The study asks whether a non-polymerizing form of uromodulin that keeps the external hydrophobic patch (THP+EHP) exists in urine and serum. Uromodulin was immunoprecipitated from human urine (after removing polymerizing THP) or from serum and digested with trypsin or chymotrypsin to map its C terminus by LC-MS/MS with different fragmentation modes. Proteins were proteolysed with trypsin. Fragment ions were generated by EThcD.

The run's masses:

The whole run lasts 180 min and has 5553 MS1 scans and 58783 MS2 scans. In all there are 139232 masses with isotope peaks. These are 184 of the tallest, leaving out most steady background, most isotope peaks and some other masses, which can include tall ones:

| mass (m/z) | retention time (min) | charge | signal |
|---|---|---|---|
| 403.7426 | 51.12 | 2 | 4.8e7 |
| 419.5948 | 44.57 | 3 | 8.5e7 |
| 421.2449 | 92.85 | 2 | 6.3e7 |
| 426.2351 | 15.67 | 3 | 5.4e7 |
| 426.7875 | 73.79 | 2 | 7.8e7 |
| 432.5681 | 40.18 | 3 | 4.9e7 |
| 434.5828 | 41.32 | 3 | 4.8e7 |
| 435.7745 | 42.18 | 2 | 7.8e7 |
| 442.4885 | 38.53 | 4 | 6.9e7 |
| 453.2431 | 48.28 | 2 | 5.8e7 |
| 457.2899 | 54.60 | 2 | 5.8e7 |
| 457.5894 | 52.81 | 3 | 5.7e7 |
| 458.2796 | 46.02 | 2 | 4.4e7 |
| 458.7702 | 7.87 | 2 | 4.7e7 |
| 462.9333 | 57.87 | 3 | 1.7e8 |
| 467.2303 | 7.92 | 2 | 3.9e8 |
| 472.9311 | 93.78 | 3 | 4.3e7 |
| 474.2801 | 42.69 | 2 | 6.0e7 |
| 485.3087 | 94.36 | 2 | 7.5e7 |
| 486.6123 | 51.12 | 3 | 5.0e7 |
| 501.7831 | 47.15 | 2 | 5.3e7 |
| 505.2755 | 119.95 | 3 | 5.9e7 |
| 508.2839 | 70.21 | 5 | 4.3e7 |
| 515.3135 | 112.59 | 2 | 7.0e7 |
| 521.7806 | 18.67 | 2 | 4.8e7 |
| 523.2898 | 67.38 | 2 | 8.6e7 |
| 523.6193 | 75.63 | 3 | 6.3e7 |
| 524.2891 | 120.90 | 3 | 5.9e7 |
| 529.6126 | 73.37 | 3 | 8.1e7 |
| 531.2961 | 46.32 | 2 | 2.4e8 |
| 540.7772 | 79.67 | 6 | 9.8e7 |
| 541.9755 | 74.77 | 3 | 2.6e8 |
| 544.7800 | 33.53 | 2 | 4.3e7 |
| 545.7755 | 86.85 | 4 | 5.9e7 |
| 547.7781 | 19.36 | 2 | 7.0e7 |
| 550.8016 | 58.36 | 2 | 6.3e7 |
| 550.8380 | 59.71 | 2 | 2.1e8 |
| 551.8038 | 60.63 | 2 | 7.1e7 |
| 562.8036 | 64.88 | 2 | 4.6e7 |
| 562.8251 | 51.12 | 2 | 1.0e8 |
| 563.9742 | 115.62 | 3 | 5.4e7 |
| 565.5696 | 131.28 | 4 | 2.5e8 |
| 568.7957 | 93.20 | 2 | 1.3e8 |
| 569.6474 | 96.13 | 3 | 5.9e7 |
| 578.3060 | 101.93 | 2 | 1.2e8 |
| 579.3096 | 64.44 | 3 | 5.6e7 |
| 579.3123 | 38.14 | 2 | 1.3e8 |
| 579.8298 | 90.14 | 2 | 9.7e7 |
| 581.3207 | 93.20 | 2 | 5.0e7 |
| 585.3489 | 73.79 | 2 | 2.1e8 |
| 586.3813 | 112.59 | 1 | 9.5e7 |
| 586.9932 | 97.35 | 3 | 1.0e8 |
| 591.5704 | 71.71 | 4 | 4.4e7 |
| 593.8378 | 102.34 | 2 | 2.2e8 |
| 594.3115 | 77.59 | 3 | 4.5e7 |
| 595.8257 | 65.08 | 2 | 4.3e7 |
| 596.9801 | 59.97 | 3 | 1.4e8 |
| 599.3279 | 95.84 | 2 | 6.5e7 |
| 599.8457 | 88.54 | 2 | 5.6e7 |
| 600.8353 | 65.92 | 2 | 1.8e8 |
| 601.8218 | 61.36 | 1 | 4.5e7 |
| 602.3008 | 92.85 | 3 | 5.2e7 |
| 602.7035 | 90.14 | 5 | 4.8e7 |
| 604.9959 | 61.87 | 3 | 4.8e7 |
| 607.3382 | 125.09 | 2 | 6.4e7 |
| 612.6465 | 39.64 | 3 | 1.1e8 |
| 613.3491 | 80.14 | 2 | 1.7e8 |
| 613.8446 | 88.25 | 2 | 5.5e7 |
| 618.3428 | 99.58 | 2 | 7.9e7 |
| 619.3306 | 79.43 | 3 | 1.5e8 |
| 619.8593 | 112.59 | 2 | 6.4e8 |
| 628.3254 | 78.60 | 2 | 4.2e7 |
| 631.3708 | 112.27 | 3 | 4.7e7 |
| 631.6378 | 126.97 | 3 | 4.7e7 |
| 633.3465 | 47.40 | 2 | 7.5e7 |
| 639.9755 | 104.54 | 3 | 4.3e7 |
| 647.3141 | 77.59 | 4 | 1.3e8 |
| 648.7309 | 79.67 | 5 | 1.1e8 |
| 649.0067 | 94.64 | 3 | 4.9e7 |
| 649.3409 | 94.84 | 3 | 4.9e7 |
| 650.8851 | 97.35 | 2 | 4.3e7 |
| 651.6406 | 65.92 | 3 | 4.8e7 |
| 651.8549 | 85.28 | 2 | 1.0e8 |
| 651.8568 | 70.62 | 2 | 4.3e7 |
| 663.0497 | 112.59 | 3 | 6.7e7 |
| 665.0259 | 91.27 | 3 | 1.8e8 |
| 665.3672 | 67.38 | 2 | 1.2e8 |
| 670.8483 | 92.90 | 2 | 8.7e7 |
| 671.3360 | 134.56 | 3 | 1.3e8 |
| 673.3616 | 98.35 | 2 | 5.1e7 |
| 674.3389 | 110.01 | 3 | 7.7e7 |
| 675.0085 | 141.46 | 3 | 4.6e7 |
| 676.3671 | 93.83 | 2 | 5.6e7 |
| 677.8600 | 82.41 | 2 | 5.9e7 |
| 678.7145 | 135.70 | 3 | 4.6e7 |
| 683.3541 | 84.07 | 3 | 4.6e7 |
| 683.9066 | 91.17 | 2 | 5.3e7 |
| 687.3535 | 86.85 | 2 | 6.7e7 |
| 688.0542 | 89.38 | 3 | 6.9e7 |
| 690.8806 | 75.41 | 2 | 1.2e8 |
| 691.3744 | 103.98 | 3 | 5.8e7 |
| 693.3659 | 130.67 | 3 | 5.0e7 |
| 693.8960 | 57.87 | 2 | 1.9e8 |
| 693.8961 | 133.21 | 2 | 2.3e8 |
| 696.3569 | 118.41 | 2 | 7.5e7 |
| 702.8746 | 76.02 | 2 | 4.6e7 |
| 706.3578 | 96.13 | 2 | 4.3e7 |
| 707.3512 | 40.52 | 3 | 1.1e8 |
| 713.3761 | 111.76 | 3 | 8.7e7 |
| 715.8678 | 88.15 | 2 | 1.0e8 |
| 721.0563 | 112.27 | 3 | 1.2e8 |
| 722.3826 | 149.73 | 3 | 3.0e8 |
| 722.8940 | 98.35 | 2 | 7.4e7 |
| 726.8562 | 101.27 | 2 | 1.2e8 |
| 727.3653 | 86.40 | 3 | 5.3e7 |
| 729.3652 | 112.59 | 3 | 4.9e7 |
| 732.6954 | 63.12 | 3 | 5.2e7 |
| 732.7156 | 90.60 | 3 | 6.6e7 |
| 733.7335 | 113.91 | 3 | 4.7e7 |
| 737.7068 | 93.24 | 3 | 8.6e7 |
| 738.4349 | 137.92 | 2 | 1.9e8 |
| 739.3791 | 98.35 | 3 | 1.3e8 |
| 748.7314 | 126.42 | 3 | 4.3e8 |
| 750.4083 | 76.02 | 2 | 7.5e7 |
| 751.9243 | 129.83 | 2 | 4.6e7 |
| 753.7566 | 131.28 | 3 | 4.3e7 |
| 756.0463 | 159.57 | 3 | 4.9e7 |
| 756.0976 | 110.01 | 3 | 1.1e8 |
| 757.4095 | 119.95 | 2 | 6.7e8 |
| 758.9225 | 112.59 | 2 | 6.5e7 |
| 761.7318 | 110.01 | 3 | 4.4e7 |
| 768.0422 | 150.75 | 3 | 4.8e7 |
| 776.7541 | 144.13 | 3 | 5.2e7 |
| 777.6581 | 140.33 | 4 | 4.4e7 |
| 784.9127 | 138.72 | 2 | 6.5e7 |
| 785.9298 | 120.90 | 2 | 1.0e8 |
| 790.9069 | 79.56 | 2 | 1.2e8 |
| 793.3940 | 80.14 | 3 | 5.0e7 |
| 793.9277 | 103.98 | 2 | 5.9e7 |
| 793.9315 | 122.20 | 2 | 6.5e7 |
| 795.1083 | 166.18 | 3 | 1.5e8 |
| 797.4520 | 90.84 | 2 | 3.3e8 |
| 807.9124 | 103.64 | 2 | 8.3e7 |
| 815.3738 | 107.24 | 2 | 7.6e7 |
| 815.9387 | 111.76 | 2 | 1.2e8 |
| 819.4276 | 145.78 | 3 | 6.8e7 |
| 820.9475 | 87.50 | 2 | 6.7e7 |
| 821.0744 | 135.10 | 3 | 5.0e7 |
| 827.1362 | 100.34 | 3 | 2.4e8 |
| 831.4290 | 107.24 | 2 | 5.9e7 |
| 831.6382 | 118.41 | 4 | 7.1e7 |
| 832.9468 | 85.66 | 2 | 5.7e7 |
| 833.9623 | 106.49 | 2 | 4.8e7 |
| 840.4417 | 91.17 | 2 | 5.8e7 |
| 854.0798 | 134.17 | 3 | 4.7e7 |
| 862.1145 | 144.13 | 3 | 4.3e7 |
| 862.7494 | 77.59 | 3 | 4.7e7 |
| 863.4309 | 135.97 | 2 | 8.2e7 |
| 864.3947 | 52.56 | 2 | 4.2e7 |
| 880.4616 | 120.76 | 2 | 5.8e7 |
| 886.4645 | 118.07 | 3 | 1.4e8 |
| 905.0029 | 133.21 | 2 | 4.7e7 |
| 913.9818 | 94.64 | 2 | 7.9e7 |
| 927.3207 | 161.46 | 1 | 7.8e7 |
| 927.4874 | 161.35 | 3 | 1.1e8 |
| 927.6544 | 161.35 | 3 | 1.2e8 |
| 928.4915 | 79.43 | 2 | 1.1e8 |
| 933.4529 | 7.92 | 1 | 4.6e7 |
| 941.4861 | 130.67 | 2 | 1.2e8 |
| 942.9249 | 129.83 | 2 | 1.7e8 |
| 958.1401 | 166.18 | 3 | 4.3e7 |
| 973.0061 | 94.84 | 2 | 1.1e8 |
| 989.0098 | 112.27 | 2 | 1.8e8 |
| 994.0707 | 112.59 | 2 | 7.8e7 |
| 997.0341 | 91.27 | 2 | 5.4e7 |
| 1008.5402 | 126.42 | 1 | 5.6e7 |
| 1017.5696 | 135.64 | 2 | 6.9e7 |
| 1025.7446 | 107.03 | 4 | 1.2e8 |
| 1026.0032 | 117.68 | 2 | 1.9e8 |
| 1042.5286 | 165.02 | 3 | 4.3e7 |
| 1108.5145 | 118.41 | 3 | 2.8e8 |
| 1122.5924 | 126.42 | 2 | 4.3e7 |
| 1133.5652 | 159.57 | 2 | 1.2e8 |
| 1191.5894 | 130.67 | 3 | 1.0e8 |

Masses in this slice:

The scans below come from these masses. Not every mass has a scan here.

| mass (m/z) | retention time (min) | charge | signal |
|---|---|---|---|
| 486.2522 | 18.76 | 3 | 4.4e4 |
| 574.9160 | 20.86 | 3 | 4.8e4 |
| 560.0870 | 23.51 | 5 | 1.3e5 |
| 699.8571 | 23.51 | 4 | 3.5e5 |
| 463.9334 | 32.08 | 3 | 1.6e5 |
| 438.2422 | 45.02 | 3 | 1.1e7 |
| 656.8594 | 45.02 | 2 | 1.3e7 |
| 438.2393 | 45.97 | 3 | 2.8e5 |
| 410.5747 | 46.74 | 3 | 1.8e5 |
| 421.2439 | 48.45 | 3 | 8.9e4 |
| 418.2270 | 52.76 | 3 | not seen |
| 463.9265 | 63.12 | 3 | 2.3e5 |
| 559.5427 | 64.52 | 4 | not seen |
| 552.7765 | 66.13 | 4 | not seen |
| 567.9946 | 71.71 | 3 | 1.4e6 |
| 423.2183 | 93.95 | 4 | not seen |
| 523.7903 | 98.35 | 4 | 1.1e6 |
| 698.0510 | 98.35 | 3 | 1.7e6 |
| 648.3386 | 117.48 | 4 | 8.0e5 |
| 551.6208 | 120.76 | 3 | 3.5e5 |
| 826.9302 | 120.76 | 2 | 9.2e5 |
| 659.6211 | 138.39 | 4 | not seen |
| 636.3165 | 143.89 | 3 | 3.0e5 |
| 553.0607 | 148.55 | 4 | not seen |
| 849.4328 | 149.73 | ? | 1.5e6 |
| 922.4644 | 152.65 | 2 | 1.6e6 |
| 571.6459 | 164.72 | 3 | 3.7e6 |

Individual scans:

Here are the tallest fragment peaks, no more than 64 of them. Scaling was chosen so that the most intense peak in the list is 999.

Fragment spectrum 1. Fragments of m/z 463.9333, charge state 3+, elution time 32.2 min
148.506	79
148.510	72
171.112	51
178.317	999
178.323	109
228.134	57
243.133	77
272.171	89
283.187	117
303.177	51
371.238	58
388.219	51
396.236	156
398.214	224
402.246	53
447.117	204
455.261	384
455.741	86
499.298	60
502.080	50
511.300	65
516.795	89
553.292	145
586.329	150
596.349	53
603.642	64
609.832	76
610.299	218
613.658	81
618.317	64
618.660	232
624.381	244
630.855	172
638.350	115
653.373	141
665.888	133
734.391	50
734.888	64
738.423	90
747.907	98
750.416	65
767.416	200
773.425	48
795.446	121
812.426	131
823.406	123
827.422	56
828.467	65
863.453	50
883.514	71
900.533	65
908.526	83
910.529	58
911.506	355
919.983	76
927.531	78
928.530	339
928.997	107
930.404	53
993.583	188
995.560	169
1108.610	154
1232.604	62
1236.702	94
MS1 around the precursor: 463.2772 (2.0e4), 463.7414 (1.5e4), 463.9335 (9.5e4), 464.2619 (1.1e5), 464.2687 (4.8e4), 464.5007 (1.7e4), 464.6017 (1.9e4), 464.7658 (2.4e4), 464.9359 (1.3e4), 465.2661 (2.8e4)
Assignments: y3^2 = 171.11, c2 = 283.19, z4 = 396.24, c3 = 398.21, c4 = 511.30, z6 = 596.35, c5 = 624.38, c12^2 = 630.86, z7 = 653.37, c6 = 738.42, z8 = 767.42, c7 = 795.45, c8 = 908.53, z10 = 993.58, c9 = 995.56, z11 = 1108.61, z12 = 1236.70
Shortlist:
#1 HKDLINGLSAPPK: 0.99

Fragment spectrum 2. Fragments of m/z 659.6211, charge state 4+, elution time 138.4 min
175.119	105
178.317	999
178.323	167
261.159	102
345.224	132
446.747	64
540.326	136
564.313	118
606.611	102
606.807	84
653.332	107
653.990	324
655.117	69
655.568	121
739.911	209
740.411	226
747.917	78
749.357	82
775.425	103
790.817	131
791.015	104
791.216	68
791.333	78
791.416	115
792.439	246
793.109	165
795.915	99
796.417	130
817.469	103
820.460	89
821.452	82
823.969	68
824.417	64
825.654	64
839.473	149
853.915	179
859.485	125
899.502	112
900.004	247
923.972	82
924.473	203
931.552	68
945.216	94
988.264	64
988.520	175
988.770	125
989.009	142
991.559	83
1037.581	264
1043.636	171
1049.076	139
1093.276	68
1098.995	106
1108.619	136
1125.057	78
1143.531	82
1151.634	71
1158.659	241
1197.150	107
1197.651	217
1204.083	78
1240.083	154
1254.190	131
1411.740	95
Assignments: b2 = 261.16, z5 = 540.33, c6 = 564.31, precursor-H2O^4 = 655.12, z13^2 = 739.91, z13^2 13C = 740.41, y13^2 = 747.92, y22^3 = 792.44, c8 = 817.47, z8 = 839.47, c16^2 = 899.50, c18^2 = 991.56, c10 = 1043.64, c19^2 = 1049.08, z21^2 = 1151.63, c11 = 1158.66, c22^2 = 1197.15, c22^2 13C = 1197.65
Shortlist:
#1 FLGSAARPLLDWPLDKLADAPQLK: 0.90

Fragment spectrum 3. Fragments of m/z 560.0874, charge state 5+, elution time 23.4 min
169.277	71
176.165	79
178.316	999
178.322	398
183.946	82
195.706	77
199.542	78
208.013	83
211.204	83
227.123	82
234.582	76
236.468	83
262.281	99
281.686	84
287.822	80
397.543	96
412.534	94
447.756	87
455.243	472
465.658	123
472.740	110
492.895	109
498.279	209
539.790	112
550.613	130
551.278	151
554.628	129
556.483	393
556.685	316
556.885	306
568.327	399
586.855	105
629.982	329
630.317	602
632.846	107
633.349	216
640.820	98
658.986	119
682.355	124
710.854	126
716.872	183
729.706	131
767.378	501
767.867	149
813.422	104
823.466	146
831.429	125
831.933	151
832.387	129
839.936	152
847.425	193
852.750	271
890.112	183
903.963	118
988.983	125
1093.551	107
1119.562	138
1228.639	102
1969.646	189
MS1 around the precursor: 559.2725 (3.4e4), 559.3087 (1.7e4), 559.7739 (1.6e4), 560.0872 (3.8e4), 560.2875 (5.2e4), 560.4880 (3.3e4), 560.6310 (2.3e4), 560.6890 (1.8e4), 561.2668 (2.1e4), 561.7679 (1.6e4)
Assignments: y9^2 = 455.24, z5 = 498.28, precursor-H2O^5 = 556.48, precursor-NH3^5 = 556.69, precursor-NH3^5 13C = 556.89, c10^2 = 568.33, b17^3 = 629.98, b17^3 13C = 630.32, c11^2 = 632.85, z19^3 = 658.99, y14^2 = 710.85, c7 = 823.47, y25^3 = 890.11, c20^2 = 1093.55
Shortlist:
#1 KPEPPKEKPSEEPPSETPPSNAPAQK: 0.90

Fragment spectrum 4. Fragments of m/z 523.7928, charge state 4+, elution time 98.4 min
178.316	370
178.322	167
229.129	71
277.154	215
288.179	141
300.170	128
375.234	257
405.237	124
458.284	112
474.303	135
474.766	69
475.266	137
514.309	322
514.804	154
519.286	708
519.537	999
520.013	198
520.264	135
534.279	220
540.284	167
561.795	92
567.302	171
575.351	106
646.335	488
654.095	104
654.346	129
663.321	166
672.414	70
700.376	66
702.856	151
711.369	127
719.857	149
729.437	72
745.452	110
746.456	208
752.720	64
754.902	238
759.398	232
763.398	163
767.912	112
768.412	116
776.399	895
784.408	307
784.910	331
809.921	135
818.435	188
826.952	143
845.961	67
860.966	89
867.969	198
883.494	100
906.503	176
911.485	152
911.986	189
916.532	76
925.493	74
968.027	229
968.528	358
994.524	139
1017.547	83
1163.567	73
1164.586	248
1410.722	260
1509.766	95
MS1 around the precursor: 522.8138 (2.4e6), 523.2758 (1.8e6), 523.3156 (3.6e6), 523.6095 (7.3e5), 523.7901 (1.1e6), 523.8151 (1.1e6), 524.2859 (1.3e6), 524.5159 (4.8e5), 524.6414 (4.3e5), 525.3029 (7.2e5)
Assignments: y5^2 = 288.18, y3 = 375.23, z4 = 458.28, y4 = 474.30, precursor-H2O^4 = 519.29, precursor-NH3^4 = 519.54, b13^3 = 540.28, c8^2 = 561.80, y5 = 575.35, z6 = 672.41, z12^2 = 700.38, b11^2 = 702.86, c11^2 = 711.37, z7 = 729.44, y7 = 745.45, b12^2 = 759.40, c12^2 = 767.91, c12^2 13C = 768.41, b13^2 = 809.92, c13^2 = 818.44, z14^2 = 826.95, c14^2 = 867.97, z15^2 = 883.49, c15^2 = 911.49, c15^2 13C = 911.99, c16^2 = 968.03, c16^2 13C = 968.53, c7 = 994.52
Shortlist:
#1 FYLRPHYQLEGLTVSLR: 0.90

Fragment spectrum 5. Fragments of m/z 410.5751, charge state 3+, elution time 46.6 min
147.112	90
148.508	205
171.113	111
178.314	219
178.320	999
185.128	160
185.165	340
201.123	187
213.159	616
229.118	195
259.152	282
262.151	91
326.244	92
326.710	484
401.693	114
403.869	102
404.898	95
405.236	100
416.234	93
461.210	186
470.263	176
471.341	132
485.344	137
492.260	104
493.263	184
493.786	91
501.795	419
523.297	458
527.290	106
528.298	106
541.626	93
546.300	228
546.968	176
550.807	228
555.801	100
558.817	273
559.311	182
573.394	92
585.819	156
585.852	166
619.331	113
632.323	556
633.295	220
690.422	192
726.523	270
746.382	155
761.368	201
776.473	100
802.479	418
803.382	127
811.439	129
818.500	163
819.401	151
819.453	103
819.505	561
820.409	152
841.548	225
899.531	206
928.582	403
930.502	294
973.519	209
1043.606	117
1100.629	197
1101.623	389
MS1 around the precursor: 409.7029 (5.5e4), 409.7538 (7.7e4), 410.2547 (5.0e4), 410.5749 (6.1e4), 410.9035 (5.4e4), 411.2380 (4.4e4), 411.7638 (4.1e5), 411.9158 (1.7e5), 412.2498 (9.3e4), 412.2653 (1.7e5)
Assignments: y1 = 147.11, b2 = 185.13, precursor-NH3^3 = 404.90, precursor-NH3^3 13C = 405.24, c5 = 485.34, y10^2 = 523.30, z11^2 = 550.81, y11^2 = 558.82, z6 = 633.30, c7 = 726.52, z7 = 746.38, c8 = 841.55, c9 = 928.58, z9 = 930.50, c10 = 1043.61, c11 = 1100.63
Shortlist:
#1 LAVALLKDSDGK: 0.99

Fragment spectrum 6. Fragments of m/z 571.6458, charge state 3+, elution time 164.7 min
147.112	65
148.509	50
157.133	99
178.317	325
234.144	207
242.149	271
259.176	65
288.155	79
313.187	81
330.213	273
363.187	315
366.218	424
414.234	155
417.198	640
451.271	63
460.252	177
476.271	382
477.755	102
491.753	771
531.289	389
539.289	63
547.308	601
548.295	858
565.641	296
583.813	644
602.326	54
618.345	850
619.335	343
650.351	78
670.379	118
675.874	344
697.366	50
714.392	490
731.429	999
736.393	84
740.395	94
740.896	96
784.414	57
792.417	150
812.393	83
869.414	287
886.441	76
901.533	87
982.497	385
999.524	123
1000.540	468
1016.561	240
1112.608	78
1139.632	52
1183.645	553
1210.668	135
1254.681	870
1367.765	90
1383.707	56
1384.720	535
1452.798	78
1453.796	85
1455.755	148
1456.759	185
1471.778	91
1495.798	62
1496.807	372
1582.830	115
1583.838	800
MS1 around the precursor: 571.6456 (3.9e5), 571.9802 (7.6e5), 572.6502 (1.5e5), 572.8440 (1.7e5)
Assignments: y1 = 147.11, y2 = 234.14, b2 = 242.15, c2 = 259.18, b3 = 313.19, c3 = 330.21, y3 = 363.19, y7^2 = 366.22, b4 = 414.23, y9^2 = 451.27, z4 = 460.25, y4 = 476.27, z5 = 531.29, y5 = 547.31, precursor-H2O^3 = 565.64, z6 = 602.33, y6 = 618.35, y12^2 = 650.35, b6 = 697.37, c6 = 714.39, y7 = 731.43, y14^2 = 736.39, z15^2 = 792.42, b7 = 812.39, b8 = 869.41, c8 = 886.44, y9 = 901.53, b9 = 982.50, c9 = 999.52, z10 = 1000.54, y10 = 1016.56, c10 = 1112.61, c11 = 1183.65, c12 = 1254.68, c13 = 1367.77, y13-NH3 = 1383.71, z13 = 1384.72, z14 = 1455.76, z14+H = 1456.76, y14 = 1471.78, c14-H = 1495.80, c14 = 1496.81, c15-H = 1582.83, c15 = 1583.84
Shortlist:
#1 LQATPWDGILAALESK: 0.99

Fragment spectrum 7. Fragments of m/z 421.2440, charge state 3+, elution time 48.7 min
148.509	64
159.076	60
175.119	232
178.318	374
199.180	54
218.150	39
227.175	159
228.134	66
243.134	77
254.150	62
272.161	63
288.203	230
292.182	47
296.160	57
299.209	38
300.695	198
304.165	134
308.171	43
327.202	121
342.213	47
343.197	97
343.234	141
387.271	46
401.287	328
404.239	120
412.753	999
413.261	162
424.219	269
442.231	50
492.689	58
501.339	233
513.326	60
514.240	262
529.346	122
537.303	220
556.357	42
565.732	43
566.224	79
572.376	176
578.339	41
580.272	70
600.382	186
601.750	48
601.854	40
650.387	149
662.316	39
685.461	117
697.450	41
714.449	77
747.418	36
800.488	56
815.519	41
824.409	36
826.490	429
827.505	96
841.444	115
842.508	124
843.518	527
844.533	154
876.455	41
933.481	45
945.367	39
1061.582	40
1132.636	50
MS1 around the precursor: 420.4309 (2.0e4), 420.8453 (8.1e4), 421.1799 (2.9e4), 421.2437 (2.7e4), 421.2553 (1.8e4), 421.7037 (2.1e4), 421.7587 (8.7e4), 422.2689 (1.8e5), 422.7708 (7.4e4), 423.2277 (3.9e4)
Assignments: y2 = 218.15, c4 = 387.27, z7 = 747.42, z8 = 876.46, z9 = 933.48, c11 = 1132.64
Shortlist:
#1 IAKGEAFDVLAK: 0.90

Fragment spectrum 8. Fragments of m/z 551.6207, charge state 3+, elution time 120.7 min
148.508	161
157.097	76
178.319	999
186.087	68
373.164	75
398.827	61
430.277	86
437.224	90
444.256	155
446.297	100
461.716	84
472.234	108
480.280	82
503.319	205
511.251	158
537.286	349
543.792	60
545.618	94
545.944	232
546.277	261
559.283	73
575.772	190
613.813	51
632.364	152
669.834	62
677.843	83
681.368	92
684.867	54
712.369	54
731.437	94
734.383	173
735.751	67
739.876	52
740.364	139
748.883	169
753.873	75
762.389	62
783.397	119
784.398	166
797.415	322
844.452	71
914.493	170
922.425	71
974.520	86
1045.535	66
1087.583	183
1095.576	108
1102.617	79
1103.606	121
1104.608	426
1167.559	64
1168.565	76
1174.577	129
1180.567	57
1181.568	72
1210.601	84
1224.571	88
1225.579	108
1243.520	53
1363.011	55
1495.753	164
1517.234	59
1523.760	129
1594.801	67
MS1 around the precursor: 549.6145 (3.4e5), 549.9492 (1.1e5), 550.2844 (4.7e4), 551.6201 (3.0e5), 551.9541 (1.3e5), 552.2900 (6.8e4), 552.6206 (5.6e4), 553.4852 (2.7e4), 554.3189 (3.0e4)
Assignments: b2 = 186.09, c4 = 444.26, z4 = 480.28, precursor-H2O^3 = 545.62, precursor-NH3^3 = 545.94, precursor-NH3^3 13C = 546.28, c5 = 559.28, y10^2 = 613.81, z11^2 = 669.83, y11^2 = 677.84, y12^2 = 734.38, b13^2 = 739.88, z6 = 740.36, z13^2 = 783.40, c8 = 914.49, c9 = 1045.54, z9 = 1095.58, c10 = 1174.58, z10 = 1210.60, c13 = 1495.75
Shortlist:
#1 ANLQDLLEMELAHR: 0.99

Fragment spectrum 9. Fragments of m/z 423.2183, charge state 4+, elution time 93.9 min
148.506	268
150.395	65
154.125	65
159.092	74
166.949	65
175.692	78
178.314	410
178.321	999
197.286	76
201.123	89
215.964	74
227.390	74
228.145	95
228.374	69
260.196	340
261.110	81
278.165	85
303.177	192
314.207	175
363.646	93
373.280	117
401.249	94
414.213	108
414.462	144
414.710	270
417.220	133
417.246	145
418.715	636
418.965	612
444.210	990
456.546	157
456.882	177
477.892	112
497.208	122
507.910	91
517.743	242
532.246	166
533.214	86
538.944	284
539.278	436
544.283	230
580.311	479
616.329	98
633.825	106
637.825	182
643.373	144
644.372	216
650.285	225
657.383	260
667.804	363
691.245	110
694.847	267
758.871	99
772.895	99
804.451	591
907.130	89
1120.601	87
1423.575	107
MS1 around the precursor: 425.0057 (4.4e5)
Assignments: Imm-W = 159.09, y2 = 260.20, c2 = 303.18, y3 = 373.28, int NWL = 414.21, c3 = 417.22, precursor-H2O^4 = 418.72, precursor-NH3^4 = 418.97, c7^2 = 444.21, b4-H2O = 497.21, c8^2 = 517.74, c4 = 532.25, z9^2 = 580.31, z10^2 = 637.83, b10-H2O^2 = 650.29, z5 = 657.38, c10^2 = 667.80, z11^2 = 694.85, z12^2 = 772.90, z6 = 804.45
Shortlist:
#1 ERNDAFHFNWLLK: 0.99

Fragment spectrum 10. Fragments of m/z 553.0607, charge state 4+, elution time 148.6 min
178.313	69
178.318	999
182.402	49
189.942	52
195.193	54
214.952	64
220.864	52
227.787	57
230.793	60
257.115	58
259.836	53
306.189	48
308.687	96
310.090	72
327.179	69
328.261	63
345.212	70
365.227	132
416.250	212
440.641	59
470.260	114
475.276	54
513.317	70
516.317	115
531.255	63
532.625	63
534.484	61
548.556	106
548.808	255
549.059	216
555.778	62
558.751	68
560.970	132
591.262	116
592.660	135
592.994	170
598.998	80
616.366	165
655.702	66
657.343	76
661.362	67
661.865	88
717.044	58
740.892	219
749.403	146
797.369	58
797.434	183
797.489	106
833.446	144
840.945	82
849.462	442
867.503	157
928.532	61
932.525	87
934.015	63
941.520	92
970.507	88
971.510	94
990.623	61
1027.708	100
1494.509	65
Assignments: y6^2 = 308.69, y3 = 345.21, y7^2 = 365.23, y4 = 416.25, z5 = 513.32, precursor-H2O^4 = 548.56, precursor-NH3^4 = 548.81, precursor-NH3^4 13C = 549.06, b16^3 = 560.97, y6 = 616.37, c12^2 = 657.34, b14^2 = 740.89, c14^2 = 749.40, b15^2 = 797.43, c8 = 833.45, b16^2 = 840.95, c16^2 = 849.46, z16^2 = 867.50, c18^2 = 941.52, c9 = 970.51, c9 13C = 971.51
Shortlist:
#1 ASATESLRHEITALLSLATPK: 0.90

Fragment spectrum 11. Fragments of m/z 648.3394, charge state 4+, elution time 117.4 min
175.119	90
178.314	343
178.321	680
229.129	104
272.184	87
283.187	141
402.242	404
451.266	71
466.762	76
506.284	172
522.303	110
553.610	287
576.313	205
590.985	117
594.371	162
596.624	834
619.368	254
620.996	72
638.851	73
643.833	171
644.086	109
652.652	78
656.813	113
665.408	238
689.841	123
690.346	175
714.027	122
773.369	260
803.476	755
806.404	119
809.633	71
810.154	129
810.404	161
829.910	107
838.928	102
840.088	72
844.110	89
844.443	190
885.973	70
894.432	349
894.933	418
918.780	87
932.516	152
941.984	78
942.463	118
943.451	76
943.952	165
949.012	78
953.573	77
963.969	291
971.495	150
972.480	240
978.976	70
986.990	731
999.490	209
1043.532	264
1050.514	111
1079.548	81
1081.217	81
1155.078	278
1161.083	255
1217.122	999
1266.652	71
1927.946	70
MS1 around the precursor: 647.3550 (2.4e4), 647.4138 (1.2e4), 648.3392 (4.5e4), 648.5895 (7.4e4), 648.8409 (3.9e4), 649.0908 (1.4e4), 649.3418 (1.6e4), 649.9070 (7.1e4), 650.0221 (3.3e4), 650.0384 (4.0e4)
Assignments: y1 = 175.12, z2 = 272.18, c2 = 283.19, y7^2 = 402.24, y3 = 451.27, y8^2 = 466.76, z4 = 506.28, y4 = 522.30, b14^3 = 553.61, c5 = 594.37, b15^3 = 596.62, z5 = 619.37, precursor-H2O^4 = 643.83, precursor-NH3^4 = 644.09, b17^3 = 652.65, c6 = 665.41, b18^3 = 690.35, b19^3 = 714.03, b13^2 = 773.37, y7 = 803.48, b14^2 = 829.91, b15^2 = 894.43, b15^2 13C = 894.93, y8 = 932.52, z16^2 = 963.97, c17^2 = 986.99, z17^2 = 999.49, c18^2 = 1043.53, z20^2 = 1155.08, c21^2 = 1217.12, z16+H = 1927.95
Shortlist:
#1 HKIPTADYQNFTEIEPALAYLR: 0.99

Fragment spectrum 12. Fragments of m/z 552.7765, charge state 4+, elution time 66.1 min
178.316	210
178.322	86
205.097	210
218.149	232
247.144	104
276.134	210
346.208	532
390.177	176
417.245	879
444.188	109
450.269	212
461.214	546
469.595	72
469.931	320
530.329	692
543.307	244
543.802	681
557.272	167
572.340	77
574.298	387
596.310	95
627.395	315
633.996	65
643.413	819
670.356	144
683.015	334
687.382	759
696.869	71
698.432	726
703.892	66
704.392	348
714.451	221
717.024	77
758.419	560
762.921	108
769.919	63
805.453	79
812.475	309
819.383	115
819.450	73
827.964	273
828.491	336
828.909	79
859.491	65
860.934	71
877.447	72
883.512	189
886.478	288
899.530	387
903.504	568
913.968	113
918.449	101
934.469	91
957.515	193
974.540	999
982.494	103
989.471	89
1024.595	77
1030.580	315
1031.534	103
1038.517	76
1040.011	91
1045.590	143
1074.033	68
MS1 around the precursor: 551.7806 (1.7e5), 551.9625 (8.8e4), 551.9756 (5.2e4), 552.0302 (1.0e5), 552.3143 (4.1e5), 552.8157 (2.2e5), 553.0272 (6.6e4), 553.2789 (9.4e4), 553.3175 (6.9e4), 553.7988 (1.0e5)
Assignments: c5 = 572.34, z11^2 = 596.31, z15^2 = 819.38, c16^2 = 860.93, c17^2 = 918.45, c18^2 = 982.49, z18^2 = 989.47, c19^2 = 1040.01
Shortlist:
#1 LTKPDEMADFVATQGVDKDK: 0.90
Apparently also in the isolation window: GFANALIAQAK, charge 2, m/z 552.31; its peaks: b2 = 205.10, y2 = 218.15, b3 = 276.13, y3 = 346.21, b4 = 390.18, y4 = 417.25, b5 = 461.21, y5 = 530.33, b6 = 574.30, y6 = 643.41, b7 = 687.38, y7 = 714.45, b8 = 758.42, y8 = 828.49, b9 = 886.48, y9 = 899.53, b10 = 957.52

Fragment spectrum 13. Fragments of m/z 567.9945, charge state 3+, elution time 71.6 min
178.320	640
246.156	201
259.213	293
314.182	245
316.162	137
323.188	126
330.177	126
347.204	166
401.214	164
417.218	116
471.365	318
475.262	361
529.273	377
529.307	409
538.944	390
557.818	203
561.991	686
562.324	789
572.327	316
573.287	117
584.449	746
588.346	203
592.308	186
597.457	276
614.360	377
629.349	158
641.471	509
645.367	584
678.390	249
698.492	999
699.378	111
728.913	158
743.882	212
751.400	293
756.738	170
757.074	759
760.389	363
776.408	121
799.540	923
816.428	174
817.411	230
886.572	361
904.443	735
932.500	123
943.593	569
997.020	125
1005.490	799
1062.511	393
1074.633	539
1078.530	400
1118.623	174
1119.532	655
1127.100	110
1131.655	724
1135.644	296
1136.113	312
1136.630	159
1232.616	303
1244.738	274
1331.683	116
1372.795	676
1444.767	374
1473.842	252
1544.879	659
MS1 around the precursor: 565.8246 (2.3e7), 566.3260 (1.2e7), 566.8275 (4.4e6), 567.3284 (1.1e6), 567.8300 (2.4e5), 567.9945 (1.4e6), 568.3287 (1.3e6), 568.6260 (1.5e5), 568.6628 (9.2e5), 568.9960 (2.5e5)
Assignments: y2 = 246.16, c2 = 259.21, y6-H2O^2 = 314.18, y6^2 = 323.19, y3-NH3 = 330.18, y3 = 347.20, y8^2 = 417.22, c4 = 471.37, y4 = 475.26, b11^2 = 529.31, b12^2 = 557.82, precursor-H2O^3 = 561.99, precursor-H2O^3 13C = 562.32, z5 = 572.33, c5 = 584.45, y5 = 588.35, b13^2 = 614.36, z6 = 629.35, c6 = 641.47, y6 = 645.37, b14^2 = 678.39, c7 = 698.49, b15^2 = 728.91, z7 = 760.39, y7 = 776.41, c8 = 799.54, z8 = 817.41, c9 = 886.57, z9 = 904.44, c10 = 943.59, z10 = 1005.49, z11 = 1062.51, c11 = 1074.63, y11 = 1078.53, z12 = 1119.53, c12 = 1131.66, z13 = 1232.62, c13 = 1244.74, z14 = 1331.68, c14 = 1372.80, z15 = 1444.77, c15 = 1473.84, c16 = 1544.88
Shortlist:
#1 KLLVIGGTSGMGLQTAR: 0.99

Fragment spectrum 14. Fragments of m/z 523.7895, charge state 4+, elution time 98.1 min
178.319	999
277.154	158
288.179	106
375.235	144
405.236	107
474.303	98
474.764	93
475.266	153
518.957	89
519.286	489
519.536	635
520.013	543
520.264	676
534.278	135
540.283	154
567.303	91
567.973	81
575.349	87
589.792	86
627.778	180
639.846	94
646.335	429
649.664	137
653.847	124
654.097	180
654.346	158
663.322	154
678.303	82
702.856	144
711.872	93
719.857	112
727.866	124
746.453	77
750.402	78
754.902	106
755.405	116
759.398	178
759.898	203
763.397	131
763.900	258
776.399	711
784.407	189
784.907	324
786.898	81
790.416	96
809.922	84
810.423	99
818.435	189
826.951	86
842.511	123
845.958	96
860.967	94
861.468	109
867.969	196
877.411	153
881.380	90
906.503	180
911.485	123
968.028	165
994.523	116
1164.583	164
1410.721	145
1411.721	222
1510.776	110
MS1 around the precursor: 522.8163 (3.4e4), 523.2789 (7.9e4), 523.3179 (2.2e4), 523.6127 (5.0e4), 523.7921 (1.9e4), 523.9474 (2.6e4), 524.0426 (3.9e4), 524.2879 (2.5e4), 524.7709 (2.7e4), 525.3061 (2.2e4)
The same precursor as scan 4 and at about the same time. Shared peaks include scan 4's c14^2, c15^2, c16^2, y3, y4, y5, y5^2 and z14^2.
Assignments: y5^2 = 288.18, y3 = 375.24, y4 = 474.30, precursor-H2O^4 = 519.29, precursor-NH3^4 = 519.54, b13^3 = 540.28, y5 = 575.35, b11^2 = 702.86, b12^2 = 759.40, b12^2 13C = 759.90, b13^2 = 809.92, b13^2 13C = 810.42, c13^2 = 818.44, z14^2 = 826.95, c14^2 = 867.97, c15^2 = 911.49, c16^2 = 968.03, c7 = 994.52
Shortlist:
#1 FYLRPHYQLEGLTVSLR: 0.99

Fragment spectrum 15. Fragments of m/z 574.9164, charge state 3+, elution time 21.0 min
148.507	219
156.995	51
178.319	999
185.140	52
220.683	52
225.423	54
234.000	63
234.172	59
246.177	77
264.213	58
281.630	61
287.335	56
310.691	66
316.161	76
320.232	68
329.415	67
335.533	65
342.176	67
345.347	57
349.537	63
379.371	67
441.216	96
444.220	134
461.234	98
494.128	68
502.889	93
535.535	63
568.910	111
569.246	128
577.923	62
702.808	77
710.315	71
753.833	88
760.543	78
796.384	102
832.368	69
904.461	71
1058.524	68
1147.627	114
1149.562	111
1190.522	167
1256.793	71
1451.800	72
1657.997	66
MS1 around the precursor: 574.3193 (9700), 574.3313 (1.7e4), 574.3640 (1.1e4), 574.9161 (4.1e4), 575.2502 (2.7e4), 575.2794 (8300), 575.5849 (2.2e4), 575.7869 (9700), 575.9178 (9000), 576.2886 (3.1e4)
Assignments: y12^3 = 502.89, precursor-H2O^3 = 568.91, precursor-NH3^3 = 569.25, y11^2 = 710.32, y12^2 = 753.83, c7 = 796.38, c10 = 1190.52
Shortlist:
#1 TDSFVTQC(+57.02)PHC(+57.02)QSR: 0.70

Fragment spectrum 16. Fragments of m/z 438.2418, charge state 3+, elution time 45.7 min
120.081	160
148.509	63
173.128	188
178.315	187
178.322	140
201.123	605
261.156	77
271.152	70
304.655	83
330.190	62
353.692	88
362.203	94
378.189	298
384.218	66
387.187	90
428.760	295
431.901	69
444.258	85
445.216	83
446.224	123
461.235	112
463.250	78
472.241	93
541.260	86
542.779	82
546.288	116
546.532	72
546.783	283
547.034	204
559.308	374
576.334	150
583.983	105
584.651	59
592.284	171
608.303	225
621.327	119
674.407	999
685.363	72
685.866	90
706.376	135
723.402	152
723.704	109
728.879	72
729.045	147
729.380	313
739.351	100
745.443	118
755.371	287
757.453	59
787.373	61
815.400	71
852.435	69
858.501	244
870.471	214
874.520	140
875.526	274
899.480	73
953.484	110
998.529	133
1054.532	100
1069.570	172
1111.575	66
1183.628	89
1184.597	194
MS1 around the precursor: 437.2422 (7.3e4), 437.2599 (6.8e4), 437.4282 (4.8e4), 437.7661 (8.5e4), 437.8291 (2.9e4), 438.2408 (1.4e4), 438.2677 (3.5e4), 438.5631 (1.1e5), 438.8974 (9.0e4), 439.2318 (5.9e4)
Assignments: y2 = 261.16, y6^2 = 330.19, b7^2 = 384.22, b5 = 541.26, y5 = 546.29, c8 = 899.48, b9 = 953.48, z10 = 1111.58, c11 = 1183.63
Shortlist:
#1 KGEPELLDAVNK: 0.90
Apparently also in the isolation window: KDTTIFFQADK, charge 3, m/z 438.56; its peaks: b4 = 446.22, y4 = 461.24, b5 = 559.31, y5 = 608.30, b6 = 706.38, y6 = 755.37

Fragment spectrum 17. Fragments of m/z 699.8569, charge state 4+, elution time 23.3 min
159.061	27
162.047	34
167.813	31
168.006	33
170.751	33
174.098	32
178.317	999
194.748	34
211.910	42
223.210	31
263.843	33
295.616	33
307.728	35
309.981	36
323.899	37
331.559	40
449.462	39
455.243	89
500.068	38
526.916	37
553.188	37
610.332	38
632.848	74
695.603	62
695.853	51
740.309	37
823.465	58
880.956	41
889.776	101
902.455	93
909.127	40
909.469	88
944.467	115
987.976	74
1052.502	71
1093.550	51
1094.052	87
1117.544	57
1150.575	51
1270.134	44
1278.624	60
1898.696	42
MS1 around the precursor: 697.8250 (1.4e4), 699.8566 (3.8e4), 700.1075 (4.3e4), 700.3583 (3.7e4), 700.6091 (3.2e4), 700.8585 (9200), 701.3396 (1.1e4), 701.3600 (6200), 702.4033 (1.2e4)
Same neutral mass as scan 3, at another charge and at about the same time. Recurring here: scan 3's c7, c11^2, c20^2 and y9^2.
Assignments: y9^2 = 455.24, c11^2 = 632.85, precursor-NH3^4 = 695.60, precursor-NH3^4 13C = 695.85, c7 = 823.47, c25^3 = 889.78, c16^2 = 902.46, y9 = 909.47, b17^2 = 944.47, z19^2 = 987.98, z20^2 = 1052.50, c20^2 = 1093.55, c20^2 13C = 1094.05, c21^2 = 1150.58, c24^2 = 1270.13
Shortlist:
#1 KPEPPKEKPSEEPPSETPPSNAPAQK: 0.90

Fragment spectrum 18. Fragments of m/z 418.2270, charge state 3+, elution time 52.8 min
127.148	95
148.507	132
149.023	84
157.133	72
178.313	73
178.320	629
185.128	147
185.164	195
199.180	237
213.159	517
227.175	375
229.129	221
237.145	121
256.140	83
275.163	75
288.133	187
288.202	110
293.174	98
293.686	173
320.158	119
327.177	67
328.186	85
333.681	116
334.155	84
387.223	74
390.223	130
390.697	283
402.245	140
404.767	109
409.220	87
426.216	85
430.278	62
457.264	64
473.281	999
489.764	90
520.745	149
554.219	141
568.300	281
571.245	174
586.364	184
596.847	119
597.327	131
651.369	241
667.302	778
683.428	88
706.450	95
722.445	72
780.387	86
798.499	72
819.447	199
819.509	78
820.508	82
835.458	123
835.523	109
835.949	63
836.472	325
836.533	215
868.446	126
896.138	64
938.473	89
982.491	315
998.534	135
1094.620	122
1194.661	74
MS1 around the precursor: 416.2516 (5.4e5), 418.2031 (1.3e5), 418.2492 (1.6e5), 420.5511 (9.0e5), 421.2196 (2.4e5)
Assignments: int IA-CO = 157.13, int IA = 185.13, int LI-CO = 199.18, int LI = 227.18, y4^2 = 237.15, c2 = 256.14, y2 = 288.20, y5^2 = 293.69, c3 = 327.18, b6^2 = 334.16, b7^2 = 390.70, y3 = 402.25, b8^2 = 426.22, z4 = 457.26, y4 = 473.28, b5 = 554.22, z10^2 = 568.30, c5 = 571.25, y5 = 586.36, b6 = 667.30, z6 = 683.43, b7 = 780.39, c8 = 868.45, c9 = 982.49, z9 = 998.53
Shortlist:
#1 THADELIANLR: 0.99

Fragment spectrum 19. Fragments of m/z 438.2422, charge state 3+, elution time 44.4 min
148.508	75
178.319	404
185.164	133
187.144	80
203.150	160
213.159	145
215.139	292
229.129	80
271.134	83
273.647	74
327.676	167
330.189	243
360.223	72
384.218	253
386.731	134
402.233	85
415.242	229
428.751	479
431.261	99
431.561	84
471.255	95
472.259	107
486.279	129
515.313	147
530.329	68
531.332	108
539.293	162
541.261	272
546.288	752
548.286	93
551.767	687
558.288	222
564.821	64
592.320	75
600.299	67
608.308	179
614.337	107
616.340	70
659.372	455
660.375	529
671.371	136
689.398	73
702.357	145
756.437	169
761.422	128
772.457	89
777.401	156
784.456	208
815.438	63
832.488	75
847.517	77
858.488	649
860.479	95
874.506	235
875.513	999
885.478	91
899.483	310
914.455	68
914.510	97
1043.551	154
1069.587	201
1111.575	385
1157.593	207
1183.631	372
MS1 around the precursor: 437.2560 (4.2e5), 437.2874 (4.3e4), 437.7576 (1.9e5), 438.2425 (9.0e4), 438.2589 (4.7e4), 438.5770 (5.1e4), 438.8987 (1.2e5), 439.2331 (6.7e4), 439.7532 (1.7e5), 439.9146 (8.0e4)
Same precursor as scan 16. Recurring here: scan 16's b5, b7^2, c8, c11, y5, y6^2 and z10.
Assignments: c2 = 203.15, b5^2 = 271.13, y5^2 = 273.65, b6^2 = 327.68, y6^2 = 330.19, y3 = 360.22, b7^2 = 384.22, y7^2 = 386.73, z4 = 415.24, y4 = 431.26, b5 = 541.26, y5 = 546.29, c5 = 558.29, c11^2 = 592.32, y6 = 659.37, c6 = 671.37, z7 = 756.44, y7 = 772.46, c7 = 784.46, z8 = 885.48, c8 = 899.48, c10 = 1069.59, z10 = 1111.58, c11 = 1183.63
Shortlist:
#1 KGEPELLDAVNK: 0.99

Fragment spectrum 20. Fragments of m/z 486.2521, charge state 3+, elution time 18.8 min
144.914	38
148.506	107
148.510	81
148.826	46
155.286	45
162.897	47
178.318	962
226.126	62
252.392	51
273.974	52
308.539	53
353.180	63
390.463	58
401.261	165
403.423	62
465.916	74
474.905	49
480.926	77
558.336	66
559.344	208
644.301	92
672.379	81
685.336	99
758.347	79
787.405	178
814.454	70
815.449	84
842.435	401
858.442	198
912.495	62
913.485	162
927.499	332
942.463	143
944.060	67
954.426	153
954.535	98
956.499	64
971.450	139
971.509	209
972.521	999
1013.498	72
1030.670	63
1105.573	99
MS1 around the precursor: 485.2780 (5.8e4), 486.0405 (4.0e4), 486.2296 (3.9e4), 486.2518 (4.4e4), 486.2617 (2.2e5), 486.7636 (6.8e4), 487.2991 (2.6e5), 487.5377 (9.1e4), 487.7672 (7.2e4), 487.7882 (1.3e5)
Assignments: z3 = 353.18, c3 = 401.26, z5 = 644.30, z6 = 758.35, c7 = 814.45, z8 = 942.46, c9 = 1105.57
Shortlist:
#1 RLNDALNQYHGR: 0.60

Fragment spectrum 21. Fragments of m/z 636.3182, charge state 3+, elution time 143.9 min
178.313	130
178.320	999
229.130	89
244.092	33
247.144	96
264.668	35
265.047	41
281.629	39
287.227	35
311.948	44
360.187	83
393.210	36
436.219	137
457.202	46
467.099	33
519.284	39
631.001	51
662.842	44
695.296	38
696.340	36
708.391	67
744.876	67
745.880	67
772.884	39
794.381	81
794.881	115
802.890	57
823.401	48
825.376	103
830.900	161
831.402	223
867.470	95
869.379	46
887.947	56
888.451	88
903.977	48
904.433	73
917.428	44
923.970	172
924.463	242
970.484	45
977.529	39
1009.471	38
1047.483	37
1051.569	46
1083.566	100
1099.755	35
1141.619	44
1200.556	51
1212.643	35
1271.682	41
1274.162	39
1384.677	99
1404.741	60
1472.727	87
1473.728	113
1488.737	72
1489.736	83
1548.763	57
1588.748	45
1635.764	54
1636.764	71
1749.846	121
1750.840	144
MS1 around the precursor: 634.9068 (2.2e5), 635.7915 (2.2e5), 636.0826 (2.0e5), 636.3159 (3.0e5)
Assignments: b2 = 247.14, c4 = 436.22, c6 = 696.34, z6 = 708.39, y12^2 = 744.88, z13^2 = 794.38, z13^2 13C = 794.88, c7 = 825.38, y14^2 = 830.90, y14^2 13C = 831.40, y15^2 = 904.43, z8 = 970.48, z9 = 1083.57, c10 = 1200.56, c12 = 1384.68, z12 = 1472.73, z12+H = 1473.73, y12 = 1488.74, y12 13C = 1489.74, c15 = 1749.85, c15 13C = 1750.84
Shortlist:
#1 VFGDYPELDFLADLHR: 0.99

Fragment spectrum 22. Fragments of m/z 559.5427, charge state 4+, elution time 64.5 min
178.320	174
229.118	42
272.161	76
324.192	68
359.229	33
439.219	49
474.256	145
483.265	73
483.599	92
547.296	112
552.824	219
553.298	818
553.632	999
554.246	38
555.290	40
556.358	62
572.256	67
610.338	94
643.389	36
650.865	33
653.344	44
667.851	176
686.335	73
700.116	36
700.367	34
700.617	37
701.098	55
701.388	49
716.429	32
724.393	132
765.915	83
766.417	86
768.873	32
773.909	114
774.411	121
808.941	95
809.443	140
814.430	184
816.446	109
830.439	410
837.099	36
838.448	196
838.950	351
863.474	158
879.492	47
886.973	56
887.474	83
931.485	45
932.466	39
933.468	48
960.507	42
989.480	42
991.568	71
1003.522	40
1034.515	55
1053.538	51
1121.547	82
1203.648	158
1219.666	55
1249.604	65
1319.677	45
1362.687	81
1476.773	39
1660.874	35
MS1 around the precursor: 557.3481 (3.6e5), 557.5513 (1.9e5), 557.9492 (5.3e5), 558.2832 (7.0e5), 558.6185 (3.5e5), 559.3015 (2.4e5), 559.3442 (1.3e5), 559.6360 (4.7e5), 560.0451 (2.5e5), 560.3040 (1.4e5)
Assignments: precursor-NH3^4 = 555.29, c11^2 = 650.87, z11^2 = 653.34, c12^2 = 701.39, c13^2 = 765.92, c13^2 13C = 766.42, c15^2 = 886.97, c15^2 13C = 887.47, c8 = 931.49, z16^2 = 932.47, c16^2 = 960.51, z17^2 = 989.48, c18^2 = 1053.54
Shortlist:
#1 LKNLSQDDKLQTELEFEGK: 0.90
Apparently also in the isolation window: EVLDDPKYGSQILAK, charge 3, m/z 559.30; its peaks: b2 = 229.12, b5 = 572.26, y7 = 716.43, y8 = 879.49, y11 = 1219.67

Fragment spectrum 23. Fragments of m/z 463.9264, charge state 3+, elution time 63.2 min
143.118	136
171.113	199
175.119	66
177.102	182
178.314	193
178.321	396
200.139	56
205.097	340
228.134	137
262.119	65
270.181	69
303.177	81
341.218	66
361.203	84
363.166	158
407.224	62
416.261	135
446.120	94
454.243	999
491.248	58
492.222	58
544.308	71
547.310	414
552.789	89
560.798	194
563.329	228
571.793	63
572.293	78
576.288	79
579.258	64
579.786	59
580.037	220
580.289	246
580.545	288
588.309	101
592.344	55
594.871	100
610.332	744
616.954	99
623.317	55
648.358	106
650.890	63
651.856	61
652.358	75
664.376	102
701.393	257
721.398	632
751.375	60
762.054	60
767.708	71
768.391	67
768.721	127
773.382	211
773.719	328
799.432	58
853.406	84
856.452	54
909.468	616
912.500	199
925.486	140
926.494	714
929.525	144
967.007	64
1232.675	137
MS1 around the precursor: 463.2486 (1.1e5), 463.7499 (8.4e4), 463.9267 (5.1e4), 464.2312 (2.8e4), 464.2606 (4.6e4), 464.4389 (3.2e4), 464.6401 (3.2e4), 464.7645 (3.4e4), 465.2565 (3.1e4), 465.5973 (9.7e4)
Assignments: a2 = 143.12, b2 = 171.11, y1 = 175.12, b3 = 270.18, y10^3 = 407.22, z9^2 = 552.79, y9^2 = 560.80, c6 = 592.34, y10^2 = 610.33, z11^2 = 651.86, z11^2 13C = 652.36, z6 = 799.43, z7 = 856.45, c11 = 1232.68
Shortlist:
#1 AVVFTGQYVLHR: 0.99

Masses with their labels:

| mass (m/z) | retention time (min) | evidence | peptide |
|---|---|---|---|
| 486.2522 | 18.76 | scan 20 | RLNDALNQYHGR (uncertain) |
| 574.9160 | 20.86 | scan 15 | TDSFVTQC(+57.02)PHC(+57.02)QSR (uncertain) |
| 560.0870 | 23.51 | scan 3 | KPEPPKEKPSEEPPSETPPSNAPAQK |
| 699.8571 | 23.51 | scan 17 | KPEPPKEKPSEEPPSETPPSNAPAQK |
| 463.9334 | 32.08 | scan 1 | HKDLINGLSAPPK |
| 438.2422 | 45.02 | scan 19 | KGEPELLDAVNK |
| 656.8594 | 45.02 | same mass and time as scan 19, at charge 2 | KGEPELLDAVNK |
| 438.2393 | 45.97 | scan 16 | KGEPELLDAVNK |
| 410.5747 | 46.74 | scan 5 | LAVALLKDSDGK |
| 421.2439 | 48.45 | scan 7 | IAKGEAFDVLAK |
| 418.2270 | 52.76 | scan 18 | THADELIANLR |
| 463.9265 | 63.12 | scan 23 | AVVFTGQYVLHR |
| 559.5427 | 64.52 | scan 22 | LKNLSQDDKLQTELEFEGK |
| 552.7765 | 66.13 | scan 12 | LTKPDEMADFVATQGVDKDK |
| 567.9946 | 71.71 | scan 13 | KLLVIGGTSGMGLQTAR |
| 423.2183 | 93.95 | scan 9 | ERNDAFHFNWLLK |
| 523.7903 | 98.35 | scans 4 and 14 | FYLRPHYQLEGLTVSLR |
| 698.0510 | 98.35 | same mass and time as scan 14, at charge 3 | FYLRPHYQLEGLTVSLR |
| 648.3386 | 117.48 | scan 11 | HKIPTADYQNFTEIEPALAYLR |
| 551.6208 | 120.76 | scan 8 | ANLQDLLEMELAHR |
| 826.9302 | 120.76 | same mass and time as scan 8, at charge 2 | ANLQDLLEMELAHR |
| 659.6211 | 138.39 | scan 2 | FLGSAARPLLDWPLDKLADAPQLK |
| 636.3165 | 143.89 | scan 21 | VFGDYPELDFLADLHR |
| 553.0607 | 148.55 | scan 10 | ASATESLRHEITALLSLATPK |
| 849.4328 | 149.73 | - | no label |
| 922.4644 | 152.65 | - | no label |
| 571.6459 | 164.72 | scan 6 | LQATPWDGILAALESK |